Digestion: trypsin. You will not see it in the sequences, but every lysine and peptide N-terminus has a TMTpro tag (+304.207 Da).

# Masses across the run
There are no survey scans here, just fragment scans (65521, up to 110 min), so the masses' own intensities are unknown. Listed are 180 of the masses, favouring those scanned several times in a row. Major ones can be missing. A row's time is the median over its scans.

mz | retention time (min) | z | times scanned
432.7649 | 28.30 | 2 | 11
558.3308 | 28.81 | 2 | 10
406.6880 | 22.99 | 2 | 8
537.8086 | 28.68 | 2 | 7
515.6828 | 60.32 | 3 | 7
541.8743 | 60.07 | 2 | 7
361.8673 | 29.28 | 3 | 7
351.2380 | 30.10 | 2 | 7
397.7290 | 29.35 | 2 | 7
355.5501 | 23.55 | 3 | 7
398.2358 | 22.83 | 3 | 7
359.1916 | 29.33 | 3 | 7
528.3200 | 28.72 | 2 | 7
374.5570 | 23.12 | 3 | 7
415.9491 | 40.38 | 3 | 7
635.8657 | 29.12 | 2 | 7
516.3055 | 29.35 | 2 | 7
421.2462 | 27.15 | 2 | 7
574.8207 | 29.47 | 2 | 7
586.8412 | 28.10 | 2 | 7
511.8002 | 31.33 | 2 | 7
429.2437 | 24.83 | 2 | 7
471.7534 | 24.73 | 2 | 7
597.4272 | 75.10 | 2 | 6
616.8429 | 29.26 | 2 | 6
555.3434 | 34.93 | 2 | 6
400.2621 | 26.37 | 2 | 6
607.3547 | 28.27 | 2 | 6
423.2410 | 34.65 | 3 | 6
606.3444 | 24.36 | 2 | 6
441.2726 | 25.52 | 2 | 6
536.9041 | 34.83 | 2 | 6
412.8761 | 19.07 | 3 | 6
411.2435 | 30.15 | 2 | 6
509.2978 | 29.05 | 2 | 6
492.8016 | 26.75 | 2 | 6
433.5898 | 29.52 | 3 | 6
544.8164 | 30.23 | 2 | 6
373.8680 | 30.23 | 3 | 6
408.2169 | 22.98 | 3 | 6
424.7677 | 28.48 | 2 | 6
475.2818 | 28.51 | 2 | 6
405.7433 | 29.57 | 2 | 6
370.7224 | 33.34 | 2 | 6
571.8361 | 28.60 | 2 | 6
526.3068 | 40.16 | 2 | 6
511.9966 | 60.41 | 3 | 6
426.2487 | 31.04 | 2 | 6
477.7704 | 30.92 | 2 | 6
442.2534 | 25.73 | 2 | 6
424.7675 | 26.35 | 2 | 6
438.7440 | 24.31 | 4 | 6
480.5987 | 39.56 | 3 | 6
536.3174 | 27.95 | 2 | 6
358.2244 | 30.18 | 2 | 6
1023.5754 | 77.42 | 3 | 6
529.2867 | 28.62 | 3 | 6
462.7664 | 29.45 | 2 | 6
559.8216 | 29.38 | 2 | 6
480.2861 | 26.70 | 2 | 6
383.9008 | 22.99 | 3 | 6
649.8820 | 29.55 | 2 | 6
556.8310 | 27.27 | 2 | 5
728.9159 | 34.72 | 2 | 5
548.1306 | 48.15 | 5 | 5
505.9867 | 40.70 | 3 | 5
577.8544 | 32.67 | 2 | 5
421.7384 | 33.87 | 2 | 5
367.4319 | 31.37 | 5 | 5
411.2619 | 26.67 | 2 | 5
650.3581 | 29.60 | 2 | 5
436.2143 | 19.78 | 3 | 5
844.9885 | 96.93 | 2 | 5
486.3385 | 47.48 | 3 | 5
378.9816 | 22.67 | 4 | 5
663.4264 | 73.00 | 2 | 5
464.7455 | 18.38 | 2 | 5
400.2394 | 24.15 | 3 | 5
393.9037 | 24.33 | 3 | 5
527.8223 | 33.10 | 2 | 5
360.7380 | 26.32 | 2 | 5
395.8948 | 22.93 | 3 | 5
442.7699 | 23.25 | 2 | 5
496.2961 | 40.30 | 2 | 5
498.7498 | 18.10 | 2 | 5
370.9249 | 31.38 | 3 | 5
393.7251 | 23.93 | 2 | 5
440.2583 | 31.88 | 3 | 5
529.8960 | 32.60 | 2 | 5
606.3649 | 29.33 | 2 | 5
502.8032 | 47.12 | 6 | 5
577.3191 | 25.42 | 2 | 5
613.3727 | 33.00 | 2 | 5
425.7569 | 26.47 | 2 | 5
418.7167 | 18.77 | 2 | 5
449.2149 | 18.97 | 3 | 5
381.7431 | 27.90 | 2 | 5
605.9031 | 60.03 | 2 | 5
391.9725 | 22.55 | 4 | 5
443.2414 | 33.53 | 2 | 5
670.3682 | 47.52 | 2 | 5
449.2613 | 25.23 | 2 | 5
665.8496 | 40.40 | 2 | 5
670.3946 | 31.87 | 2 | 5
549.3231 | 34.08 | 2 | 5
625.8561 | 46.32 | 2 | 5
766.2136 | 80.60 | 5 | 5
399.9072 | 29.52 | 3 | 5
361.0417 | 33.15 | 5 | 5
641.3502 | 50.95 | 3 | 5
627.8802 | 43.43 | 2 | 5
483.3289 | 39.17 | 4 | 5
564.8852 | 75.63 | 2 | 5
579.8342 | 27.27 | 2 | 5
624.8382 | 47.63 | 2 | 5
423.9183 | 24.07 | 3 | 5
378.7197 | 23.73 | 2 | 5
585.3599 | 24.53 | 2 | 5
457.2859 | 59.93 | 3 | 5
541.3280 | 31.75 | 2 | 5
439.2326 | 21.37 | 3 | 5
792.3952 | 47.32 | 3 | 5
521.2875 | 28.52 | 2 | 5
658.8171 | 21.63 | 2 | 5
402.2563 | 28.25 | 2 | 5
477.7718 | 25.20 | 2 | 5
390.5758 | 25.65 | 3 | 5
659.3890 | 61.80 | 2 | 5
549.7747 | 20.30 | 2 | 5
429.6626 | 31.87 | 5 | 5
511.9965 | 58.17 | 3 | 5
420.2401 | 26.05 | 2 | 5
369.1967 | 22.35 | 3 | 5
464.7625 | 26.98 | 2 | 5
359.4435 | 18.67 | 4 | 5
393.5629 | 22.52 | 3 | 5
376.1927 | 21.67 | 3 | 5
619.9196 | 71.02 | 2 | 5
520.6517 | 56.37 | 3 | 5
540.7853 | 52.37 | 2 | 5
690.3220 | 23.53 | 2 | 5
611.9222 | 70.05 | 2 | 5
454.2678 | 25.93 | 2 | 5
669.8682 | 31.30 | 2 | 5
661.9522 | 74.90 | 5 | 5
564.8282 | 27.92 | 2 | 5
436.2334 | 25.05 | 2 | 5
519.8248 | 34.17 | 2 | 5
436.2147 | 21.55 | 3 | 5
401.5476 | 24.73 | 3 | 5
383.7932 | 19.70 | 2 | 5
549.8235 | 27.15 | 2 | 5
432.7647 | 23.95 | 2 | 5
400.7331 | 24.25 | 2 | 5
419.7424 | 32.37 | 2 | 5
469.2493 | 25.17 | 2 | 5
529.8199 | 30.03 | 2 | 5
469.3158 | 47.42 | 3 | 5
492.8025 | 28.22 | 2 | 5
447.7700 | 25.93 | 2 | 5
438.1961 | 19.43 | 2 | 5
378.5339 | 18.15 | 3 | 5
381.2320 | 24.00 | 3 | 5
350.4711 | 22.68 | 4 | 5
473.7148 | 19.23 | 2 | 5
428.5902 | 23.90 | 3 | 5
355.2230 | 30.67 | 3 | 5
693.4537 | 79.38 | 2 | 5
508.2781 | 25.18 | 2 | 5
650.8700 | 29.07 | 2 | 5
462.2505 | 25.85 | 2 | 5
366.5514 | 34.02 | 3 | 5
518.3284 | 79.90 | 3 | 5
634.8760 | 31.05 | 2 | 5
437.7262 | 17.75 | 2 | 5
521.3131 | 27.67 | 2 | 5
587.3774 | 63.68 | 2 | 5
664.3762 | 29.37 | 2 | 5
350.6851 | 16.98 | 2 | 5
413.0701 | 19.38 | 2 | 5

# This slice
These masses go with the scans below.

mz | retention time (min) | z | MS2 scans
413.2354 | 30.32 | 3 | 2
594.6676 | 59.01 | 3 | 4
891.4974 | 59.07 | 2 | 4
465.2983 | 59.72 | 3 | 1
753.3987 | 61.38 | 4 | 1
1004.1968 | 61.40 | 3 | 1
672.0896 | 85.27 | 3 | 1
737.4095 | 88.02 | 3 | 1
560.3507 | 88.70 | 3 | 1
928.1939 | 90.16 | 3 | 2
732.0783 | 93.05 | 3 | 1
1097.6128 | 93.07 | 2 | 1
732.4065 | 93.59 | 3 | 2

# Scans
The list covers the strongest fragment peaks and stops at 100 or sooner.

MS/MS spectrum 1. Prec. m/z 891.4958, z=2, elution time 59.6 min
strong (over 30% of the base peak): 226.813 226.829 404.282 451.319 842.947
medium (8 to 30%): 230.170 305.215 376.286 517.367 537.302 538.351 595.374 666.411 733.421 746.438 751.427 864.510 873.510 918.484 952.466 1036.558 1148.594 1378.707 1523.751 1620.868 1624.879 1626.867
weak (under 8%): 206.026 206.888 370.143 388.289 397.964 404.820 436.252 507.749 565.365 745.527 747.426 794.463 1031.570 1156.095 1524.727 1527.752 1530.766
Proposed sequence: VLNN[Deamidated]GDLGENK
Assignment confidence: 95%
Peak annotations:
y1 451.32
y2 565.37
y4 751.43
y5 864.51
y7 1036.56
y10 1378.71
b1 404.28
b2 517.37
b4 746.44
b6 918.48
b7 1031.57
y4-H2O 733.42
a1 376.29
whole tag 305.22

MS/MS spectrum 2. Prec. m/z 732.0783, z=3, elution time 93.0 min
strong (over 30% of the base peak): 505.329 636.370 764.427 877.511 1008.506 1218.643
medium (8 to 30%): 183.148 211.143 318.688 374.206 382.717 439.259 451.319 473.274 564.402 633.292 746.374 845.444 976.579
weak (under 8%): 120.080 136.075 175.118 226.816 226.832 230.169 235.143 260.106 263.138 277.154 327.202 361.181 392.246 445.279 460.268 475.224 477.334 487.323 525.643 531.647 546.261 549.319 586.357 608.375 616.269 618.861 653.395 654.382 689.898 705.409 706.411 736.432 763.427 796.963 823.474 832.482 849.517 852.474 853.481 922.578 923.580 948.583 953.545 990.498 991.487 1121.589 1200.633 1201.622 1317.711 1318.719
Proposed sequence: SLMQLVPIYVLSANGER
Assignment confidence: 99%
Peak annotations:
y1 175.12
y3 361.18
y4 475.22
y5 546.26
y6 633.29
y7 746.37
y8 845.44
y9 1008.51
y10 1121.59
y11 1218.64
y12 1317.71
b1 392.25
b2 505.33
b3 636.37
b4 764.43
b5 877.51
b6 976.58
y6-NH3 616.27
y9-H2O 990.50
y9-NH3 991.49
y11-H2O 1200.63
y11-NH3 1201.62
b2-H2O 487.32
a2 477.33
a3 608.38
a4 736.43
a5 849.52
a6 948.58
int PI-CO 183.15
int PI 211.14
int YV-CO 235.14
int MQ 260.11
int YV 263.14
int IY 277.15
int PIY 374.21
int VPIY 473.27
int PIYVL 586.36
imm. Y 136.08
y12 13C 1318.72

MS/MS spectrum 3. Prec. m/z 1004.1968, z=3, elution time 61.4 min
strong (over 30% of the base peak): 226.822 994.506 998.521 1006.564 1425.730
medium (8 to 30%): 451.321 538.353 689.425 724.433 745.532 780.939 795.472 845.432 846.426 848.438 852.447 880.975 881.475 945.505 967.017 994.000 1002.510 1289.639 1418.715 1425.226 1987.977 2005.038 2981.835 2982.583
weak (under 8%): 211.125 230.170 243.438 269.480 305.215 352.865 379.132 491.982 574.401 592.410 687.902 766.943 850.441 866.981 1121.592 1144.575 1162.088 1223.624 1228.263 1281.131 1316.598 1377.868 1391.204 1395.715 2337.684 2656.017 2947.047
Proposed sequence: IRDVVETTRGEAEEDPNAWSK
Assignment confidence: 99%
Peak annotations:
y1 451.32
y2 538.35
y3 724.43
y4 795.47
y6 1006.56
y7 1121.59
b2 574.40
b3 689.43
b9^2+ 687.90
b11^2+ 780.94
b13^2+ 880.98
b14^2+ 945.51
b15 2005.04
b15-NH3 1987.98
b15-H2O^2+ 994.00
b15-NH3^2+ 994.51
precursor-NH3^3+ 998.52
whole tag 305.22
b13^2+ 13C 881.48

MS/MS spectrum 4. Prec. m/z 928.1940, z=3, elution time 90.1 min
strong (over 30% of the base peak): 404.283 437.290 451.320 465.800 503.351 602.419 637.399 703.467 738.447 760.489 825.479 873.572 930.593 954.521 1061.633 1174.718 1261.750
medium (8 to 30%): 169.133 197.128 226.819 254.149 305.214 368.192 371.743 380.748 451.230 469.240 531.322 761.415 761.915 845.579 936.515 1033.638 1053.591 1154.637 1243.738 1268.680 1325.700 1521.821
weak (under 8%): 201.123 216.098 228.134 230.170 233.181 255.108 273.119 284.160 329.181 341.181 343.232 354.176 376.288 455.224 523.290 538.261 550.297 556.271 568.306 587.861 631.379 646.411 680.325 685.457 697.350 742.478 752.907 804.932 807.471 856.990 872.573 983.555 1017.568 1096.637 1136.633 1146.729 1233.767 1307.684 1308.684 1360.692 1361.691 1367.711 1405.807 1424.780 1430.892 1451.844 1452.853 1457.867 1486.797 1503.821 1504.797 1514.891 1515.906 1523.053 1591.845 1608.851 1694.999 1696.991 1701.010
Proposed sequence: VVVTGLGMLSPVGNTVESTWK
Assignment confidence: 99%
Peak annotations:
y1 451.32
y2 637.40
y3 738.45
y4 825.48
y5 954.52
y6 1053.59
y7 1154.64
y8 1268.68
y9 1325.70
y10 1424.78
y11 1521.82
y11^2+ 761.42
y12 1608.85
y12^2+ 804.93
b1 404.28
b2 503.35
b3 602.42
b4 703.47
b5 760.49
b6 873.57
b7 930.59
b8 1061.63
b9 1174.72
b10 1261.75
b12 1457.87
b13 1514.89
y4-H2O 807.47
y5-H2O 936.52
y7-H2O 1136.63
y9-H2O 1307.68
y9-NH3 1308.68
y11-H2O 1503.82
y11-NH3 1504.80
y11-NH3^2+ 752.91
b4-H2O 685.46
b5-H2O 742.48
b10-H2O 1243.74
a1 376.29
a6 845.58
a8 1033.64
a9 1146.73
int PV-CO 169.13
int PV 197.13
int VT 201.12
int NT 216.10
int GLG 228.13
int PVG 254.15
int GNT-H2O 255.11
int GNT 273.12
int SPV 284.16
int TGLG 329.18
int SPVG 341.18
int PVGN 368.19
int PVGNT 469.24
int PVGNTV 568.31
whole tag 305.21
y11^2+ 13C 761.92
b13 13C 1515.91

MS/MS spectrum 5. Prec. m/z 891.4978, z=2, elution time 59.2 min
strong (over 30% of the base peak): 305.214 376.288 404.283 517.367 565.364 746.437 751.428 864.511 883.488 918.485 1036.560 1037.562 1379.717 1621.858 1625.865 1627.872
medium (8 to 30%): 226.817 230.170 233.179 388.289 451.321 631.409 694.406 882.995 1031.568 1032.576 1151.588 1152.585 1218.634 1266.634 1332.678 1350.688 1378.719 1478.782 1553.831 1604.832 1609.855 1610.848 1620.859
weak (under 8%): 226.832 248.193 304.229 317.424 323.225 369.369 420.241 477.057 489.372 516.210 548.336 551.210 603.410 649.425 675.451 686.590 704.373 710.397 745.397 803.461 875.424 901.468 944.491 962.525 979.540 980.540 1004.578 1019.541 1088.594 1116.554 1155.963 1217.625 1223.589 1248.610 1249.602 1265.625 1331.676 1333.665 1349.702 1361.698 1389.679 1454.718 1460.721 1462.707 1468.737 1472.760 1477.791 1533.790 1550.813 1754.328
The same precursor as scan 1 and at about the same time. Recurring here: that scan's b6, b7, y1, y2, y4, y5, y7 and y10.
Proposed sequence: VLNN[Deamidated]GDLGENK
Assignment confidence: 99%
Peak annotations:
y1 451.32
y2 565.36
y3 694.41
y4 751.43
y5 864.51
y6 979.54
y7 1036.56
y8 1151.59
y9 1265.63
y10 1378.72
b1 404.28
b2 517.37
b3 631.41
b4 746.44
b5 803.46
b6 918.49
b7 1031.57
b8 1088.59
b9 1217.63
b10 1331.68
y2-NH3 548.34
y7-NH3 1019.54
y9-NH3 1248.61
y10-NH3 1361.70
b6-NH3 901.47
a1 376.29
a2 489.37
a3 603.41
whole tag 305.21
y6 13C 980.54
b7 13C 1032.58
y7 13C 1037.56
y8 13C 1152.59

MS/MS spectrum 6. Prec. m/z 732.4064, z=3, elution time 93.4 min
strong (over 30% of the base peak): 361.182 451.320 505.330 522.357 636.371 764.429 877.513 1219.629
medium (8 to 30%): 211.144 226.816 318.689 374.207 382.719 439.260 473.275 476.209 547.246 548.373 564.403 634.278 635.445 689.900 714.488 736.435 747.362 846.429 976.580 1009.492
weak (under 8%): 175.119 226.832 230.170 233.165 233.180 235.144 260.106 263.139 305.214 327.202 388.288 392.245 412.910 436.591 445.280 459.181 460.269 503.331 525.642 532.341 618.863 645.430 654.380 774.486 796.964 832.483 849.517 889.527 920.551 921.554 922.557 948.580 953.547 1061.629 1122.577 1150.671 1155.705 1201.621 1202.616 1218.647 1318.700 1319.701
Compared with scan 2, this peptide measures about 0.98 Da heavier. Recurring here: that scan's b1, b2, b3, b4, b5, b6, y1 and y3. Shifted by that mass: that scan's y4 to 476.21, y5 to 547.25, y6 to 634.28, y7 to 747.36, y8 to 846.43.
Proposed sequence: SLMQLVPIYVLSAN[Deamidated]GER
Assignment confidence: 99%
Peak annotations:
y1 175.12
y3 361.18
y4 476.21
y5 547.25
y6 634.28
y7 747.36
y8 846.43
y9 1009.49
y10 1122.58
y11 1219.63
y12 1318.70
b1 392.25
b2 505.33
b3 636.37
b4 764.43
b5 877.51
b6 976.58
y4-NH3 459.18
y11-H2O 1201.62
a4 736.44
a5 849.52
a6 948.58
int PI 211.14
int YV-CO 235.14
int MQ 260.11
int YV 263.14
int PIY 374.21
int VPIY 473.28
whole tag 305.21
y11-H2O 13C 1202.62

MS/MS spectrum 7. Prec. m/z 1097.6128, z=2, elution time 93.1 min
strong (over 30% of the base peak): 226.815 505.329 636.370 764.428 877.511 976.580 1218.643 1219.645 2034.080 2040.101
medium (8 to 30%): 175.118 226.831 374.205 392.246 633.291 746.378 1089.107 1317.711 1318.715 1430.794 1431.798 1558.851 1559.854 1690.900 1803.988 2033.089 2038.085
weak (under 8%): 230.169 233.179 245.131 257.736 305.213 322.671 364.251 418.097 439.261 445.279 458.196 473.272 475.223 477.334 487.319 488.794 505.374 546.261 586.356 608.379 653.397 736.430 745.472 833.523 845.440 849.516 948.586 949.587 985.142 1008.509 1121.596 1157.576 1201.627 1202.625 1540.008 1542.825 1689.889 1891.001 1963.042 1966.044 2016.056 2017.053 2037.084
The same neutral mass as scan 2, in a different charge state and at about the same time. Recurring here: that scan's y5, y6, y7, y8, y9, y10, y11 and y12.
Proposed sequence: SLMQLVPIYVLSANGER
Assignment confidence: 99%
Peak annotations:
y1 175.12
y4 475.22
y5 546.26
y6 633.29
y7 746.38
y8 845.44
y9 1008.51
y10 1121.60
y11 1218.64
y12 1317.71
y13 1430.79
y14 1558.85
y15 1689.89
b1 392.25
b2 505.33
b3 636.37
b4 764.43
b5 877.51
b6 976.58
y4-NH3 458.20
y11-NH3 1201.63
b2-H2O 487.32
a1 364.25
a2 477.33
a3 608.38
a4 736.43
a5 849.52
a6 948.59
precursor-NH3^2+ 1089.11
int LM 245.13
int PIY 374.21
int VPIY 473.27
int PIYVL 586.36
whole tag 305.21
a6 13C 949.59
y11-NH3 13C 1202.63
y11 13C 1219.65

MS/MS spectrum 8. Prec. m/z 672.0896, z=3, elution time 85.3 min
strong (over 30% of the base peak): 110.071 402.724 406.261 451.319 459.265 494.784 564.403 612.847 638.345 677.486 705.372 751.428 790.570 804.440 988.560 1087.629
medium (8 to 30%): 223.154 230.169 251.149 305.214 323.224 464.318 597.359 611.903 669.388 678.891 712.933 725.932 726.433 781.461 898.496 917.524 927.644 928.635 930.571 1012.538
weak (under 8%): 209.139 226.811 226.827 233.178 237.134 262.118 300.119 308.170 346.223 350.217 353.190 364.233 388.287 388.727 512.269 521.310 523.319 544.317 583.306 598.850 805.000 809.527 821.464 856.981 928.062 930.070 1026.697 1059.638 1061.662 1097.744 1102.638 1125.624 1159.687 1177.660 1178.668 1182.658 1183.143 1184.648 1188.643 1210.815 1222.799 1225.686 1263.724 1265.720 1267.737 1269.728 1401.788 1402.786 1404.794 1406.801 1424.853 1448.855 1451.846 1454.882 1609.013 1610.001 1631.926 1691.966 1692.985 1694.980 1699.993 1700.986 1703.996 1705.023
Proposed sequence: TPSDVLAVHLLLK
Assignment confidence: 99%
Peak annotations:
y1 451.32
y2 564.40
y3 677.49
y4 790.57
y5^2+ 464.32
y6 1026.70
y7 1097.74
y8 1210.82
y12^2+ 805.00
b1 406.26
b4 705.37
b5 804.44
b6 917.52
b7 988.56
b8 1087.63
b9^2+ 612.85
b10^2+ 669.39
b11^2+ 725.93
a8 1059.64
int VH-CO 209.14
int HL-CO 223.15
int VH 237.13
int HL 251.15
int PSD 300.12
int AVH 308.17
int VHL 350.22
int HLL 364.23
int PSDVL 512.27
int PSDVLA 583.31
imm. H 110.07
whole tag 305.21
b11^2+ 13C 726.43

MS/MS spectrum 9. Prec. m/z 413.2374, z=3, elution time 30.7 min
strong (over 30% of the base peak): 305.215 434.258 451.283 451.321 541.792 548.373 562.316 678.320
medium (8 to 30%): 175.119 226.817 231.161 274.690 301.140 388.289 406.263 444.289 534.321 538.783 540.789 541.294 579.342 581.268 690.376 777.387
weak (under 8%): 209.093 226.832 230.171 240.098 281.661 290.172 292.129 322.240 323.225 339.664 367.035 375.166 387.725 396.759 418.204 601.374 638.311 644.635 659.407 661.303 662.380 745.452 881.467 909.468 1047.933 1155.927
Proposed sequence: RVPYNER
Assignment confidence: 85%
Peak annotations:
y1 175.12
y3 418.20
y4 581.27
y5 678.32
y5^2+ 339.66
y6 777.39
b1^2+ 231.16
whole tag 305.22

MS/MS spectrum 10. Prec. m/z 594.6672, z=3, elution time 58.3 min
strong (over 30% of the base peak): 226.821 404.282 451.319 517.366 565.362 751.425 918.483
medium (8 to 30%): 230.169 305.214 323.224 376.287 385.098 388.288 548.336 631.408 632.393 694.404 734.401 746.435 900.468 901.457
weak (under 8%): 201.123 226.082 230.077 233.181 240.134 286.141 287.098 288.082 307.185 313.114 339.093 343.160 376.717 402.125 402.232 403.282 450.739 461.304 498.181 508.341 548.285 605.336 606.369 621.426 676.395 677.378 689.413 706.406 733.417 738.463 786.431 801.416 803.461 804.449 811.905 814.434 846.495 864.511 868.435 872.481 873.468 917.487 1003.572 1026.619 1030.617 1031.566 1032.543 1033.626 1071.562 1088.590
Same neutral mass as scan 5, at another charge. Shared peaks include that scan's b6, b7, b8, y1, y2, y3, y4 and y5.
Proposed sequence: VLNN[Deamidated]GDLGENK
Assignment confidence: 50%
Other candidates: VLN[Deamidated]NGDLGENK [45%]
Peak annotations, assuming the first:
y1 451.32
y2 565.36
y3 694.40
y4 751.43
y5 864.51
b1 404.28
b2 517.37
b3 631.41
b4 746.44
b5 803.46
b6 918.48
b7 1031.57
b8 1088.59
y2-NH3 548.34
y3-H2O 676.40
y3-NH3 677.38
y4-H2O 733.42
y4-NH3 734.40
y5-H2O 846.50
b5-NH3 786.43
b6-H2O 900.47
b6-NH3 901.46
b8-NH3 1071.56
a1 376.29
a7 1003.57
int NN[Deamidated] 230.08
int GDL 286.14
int NN[Deamidated]G 287.10
int N[Deamidated]GD 288.08
int LNN[Deamidated] 343.16
int NN[Deamidated]GD 402.13
whole tag 305.21

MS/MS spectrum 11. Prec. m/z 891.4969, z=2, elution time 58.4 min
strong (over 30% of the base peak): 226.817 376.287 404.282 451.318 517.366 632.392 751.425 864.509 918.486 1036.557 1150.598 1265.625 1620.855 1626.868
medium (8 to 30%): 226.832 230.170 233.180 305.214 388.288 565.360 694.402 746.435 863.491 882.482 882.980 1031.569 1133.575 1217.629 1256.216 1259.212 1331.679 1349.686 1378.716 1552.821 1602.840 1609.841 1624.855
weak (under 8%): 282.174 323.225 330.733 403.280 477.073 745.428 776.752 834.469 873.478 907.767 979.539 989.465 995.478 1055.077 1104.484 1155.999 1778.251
The same precursor as scan 5. A modification may sit on another residue here, which would move the fragments between the two sites. Recurring here: scan 5's y2, y3, y4, y5, y6, y7, y9 and y10.
Proposed sequence: VLN[Deamidated]NGDLGENK
Assignment confidence: 99%
Peak annotations:
y1 451.32
y2 565.36
y3 694.40
y4 751.43
y5 864.51
y6 979.54
y7 1036.56
y8 1150.60
y9 1265.63
y10 1378.72
b1 404.28
b2 517.37
b3 632.39
b4 746.44
b6 918.49
b7 1031.57
b9 1217.63
b10 1331.68
y8-NH3 1133.58
a1 376.29
precursor-H2O^2+ 882.48
precursor-NH3^2+ 882.98
whole tag 305.21

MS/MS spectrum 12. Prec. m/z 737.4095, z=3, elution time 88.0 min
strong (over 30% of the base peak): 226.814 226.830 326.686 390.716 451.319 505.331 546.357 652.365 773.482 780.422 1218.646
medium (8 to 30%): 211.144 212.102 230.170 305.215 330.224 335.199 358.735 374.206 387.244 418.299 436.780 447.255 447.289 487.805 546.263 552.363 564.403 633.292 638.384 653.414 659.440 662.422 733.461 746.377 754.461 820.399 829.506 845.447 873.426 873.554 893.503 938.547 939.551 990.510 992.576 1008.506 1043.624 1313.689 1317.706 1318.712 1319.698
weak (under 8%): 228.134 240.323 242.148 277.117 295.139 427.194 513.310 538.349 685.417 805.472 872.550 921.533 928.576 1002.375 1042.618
Relative to scan 2, the neutral mass is about 15.99 Da heavier. Shared peaks include scan 2's b2, y5, y6, y7, y8, y9, y11 and y12. Shifted by that mass: that scan's b3 to 652.37, b4 to 780.42, b5 to 893.50, b6 to 992.58.
Proposed sequence: SLM[Oxidation]QLVPIYVLSANGER
Assignment confidence: 99%
Peak annotations:
y5 546.26
y6 633.29
y7 746.38
y8 845.45
y9 1008.51
y11 1218.65
y12 1317.71
b2 505.33
b3 652.37
b4 780.42
b5 893.50
b6 992.58
y9-H2O 990.51
b5-CH4SO 829.51
b6-CH4SO 928.58
int PIY 374.21
whole tag 305.22
Probably co-isolated: AAVLGGVTSIFEMPNTNPSTTTK (4+, m/z 736.90): b2 447.29, y1 451.32, b3 546.36, y2 552.36, y3 653.41, b4 659.44, y4 754.46, b6 773.48, b7 872.55, y6 938.55

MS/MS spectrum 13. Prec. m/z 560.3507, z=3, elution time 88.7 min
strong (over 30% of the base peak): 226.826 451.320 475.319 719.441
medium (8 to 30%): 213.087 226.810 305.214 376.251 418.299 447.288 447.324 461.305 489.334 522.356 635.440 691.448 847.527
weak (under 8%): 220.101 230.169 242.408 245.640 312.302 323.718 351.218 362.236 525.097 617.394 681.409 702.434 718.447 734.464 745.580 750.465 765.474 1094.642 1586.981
Proposed sequence: GIPFLPDLAK
Assignment confidence: 99%
Peak annotations:
y1 451.32
y2 522.36
y3 635.44
y4 750.47
y5 847.53
b1 362.24
b2 475.32
b4 719.44
a2 447.32
a4 691.45
whole tag 305.21

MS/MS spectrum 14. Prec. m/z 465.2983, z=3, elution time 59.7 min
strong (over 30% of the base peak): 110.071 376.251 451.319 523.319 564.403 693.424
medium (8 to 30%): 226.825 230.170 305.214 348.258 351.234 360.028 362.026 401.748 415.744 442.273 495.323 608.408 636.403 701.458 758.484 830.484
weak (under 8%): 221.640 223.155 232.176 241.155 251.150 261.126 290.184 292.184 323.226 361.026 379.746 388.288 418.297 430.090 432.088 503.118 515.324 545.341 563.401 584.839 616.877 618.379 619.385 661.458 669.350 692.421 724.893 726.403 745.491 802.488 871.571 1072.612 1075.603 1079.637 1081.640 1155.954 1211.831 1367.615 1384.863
Proposed sequence: AFIGHIK
Assignment confidence: 99%
Peak annotations:
y1 451.32
y2 564.40
y3 701.46
y3^2+ 351.23
y4 758.48
y4^2+ 379.75
y5 871.57
b1 376.25
b2 523.32
b3 636.40
b4 693.42
b5 830.48
b5^2+ 415.74
a1 348.26
a2 495.32
a3 608.41
a5 802.49
int HI-CO 223.16
int HI 251.15
imm. H 110.07
whole tag 305.21

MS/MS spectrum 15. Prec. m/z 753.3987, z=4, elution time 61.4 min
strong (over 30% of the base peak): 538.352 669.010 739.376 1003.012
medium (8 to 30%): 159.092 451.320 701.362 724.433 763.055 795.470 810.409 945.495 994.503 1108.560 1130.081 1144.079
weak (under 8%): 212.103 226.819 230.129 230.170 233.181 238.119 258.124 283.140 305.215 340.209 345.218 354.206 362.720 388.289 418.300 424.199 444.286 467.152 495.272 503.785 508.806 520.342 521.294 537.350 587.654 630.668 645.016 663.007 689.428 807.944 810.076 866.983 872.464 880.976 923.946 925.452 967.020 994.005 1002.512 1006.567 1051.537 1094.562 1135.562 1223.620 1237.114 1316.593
Same neutral mass as scan 3, at another charge and at about the same time. Recurring here: that scan's b3, b13^2+, b14^2+, y1, y2, y3, y4 and y6.
Proposed sequence: IRDVVETTRGEAEEDPNAWSK
Assignment confidence: 99%
Peak annotations:
y1 451.32
y2 538.35
y3 724.43
y3^2+ 362.72
y4 795.47
y6 1006.57
y6^2+ 503.79
b1 418.30
b3 689.43
b3^2+ 345.22
b5^2+ 444.29
b6^2+ 508.81
b13^2+ 880.98
b13^3+ 587.65
b14^2+ 945.50
b14^3+ 630.67
b15^2+ 1003.01
b15^3+ 669.01
b16^2+ 1051.54
b16^3+ 701.36
b17^2+ 1108.56
b17^3+ 739.38
b18^2+ 1144.08
b18^3+ 763.06
b19^2+ 1237.11
y2-H2O 520.34
y3-NH3^2+ 354.21
y6-NH3^2+ 495.27
b12-NH3^2+ 807.94
b13-NH3^2+ 872.46
b15-H2O^2+ 994.01
b15-NH3^2+ 994.50
b18-NH3^2+ 1135.56
int PN 212.10
int AW-CO 230.13
int AW 258.12
int PNA 283.14
imm. W 159.09
whole tag 305.22

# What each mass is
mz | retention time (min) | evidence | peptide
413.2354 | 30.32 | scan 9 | RVPYNER
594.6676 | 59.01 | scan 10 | VLNN[Deamidated]GDLGENK (site uncertain)
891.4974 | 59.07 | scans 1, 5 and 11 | VLNN[Deamidated]GDLGENK
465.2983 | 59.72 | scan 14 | AFIGHIK
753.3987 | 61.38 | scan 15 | IRDVVETTRGEAEEDPNAWSK
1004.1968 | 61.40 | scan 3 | IRDVVETTRGEAEEDPNAWSK
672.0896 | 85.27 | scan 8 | TPSDVLAVHLLLK
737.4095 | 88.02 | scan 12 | SLM[Oxidation]QLVPIYVLSANGER
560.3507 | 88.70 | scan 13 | GIPFLPDLAK
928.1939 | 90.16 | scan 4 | VVVTGLGMLSPVGNTVESTWK
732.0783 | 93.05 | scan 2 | SLMQLVPIYVLSANGER
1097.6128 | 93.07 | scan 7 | SLMQLVPIYVLSANGER
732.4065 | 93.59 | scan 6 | SLMQLVPIYVLSAN[Deamidated]GER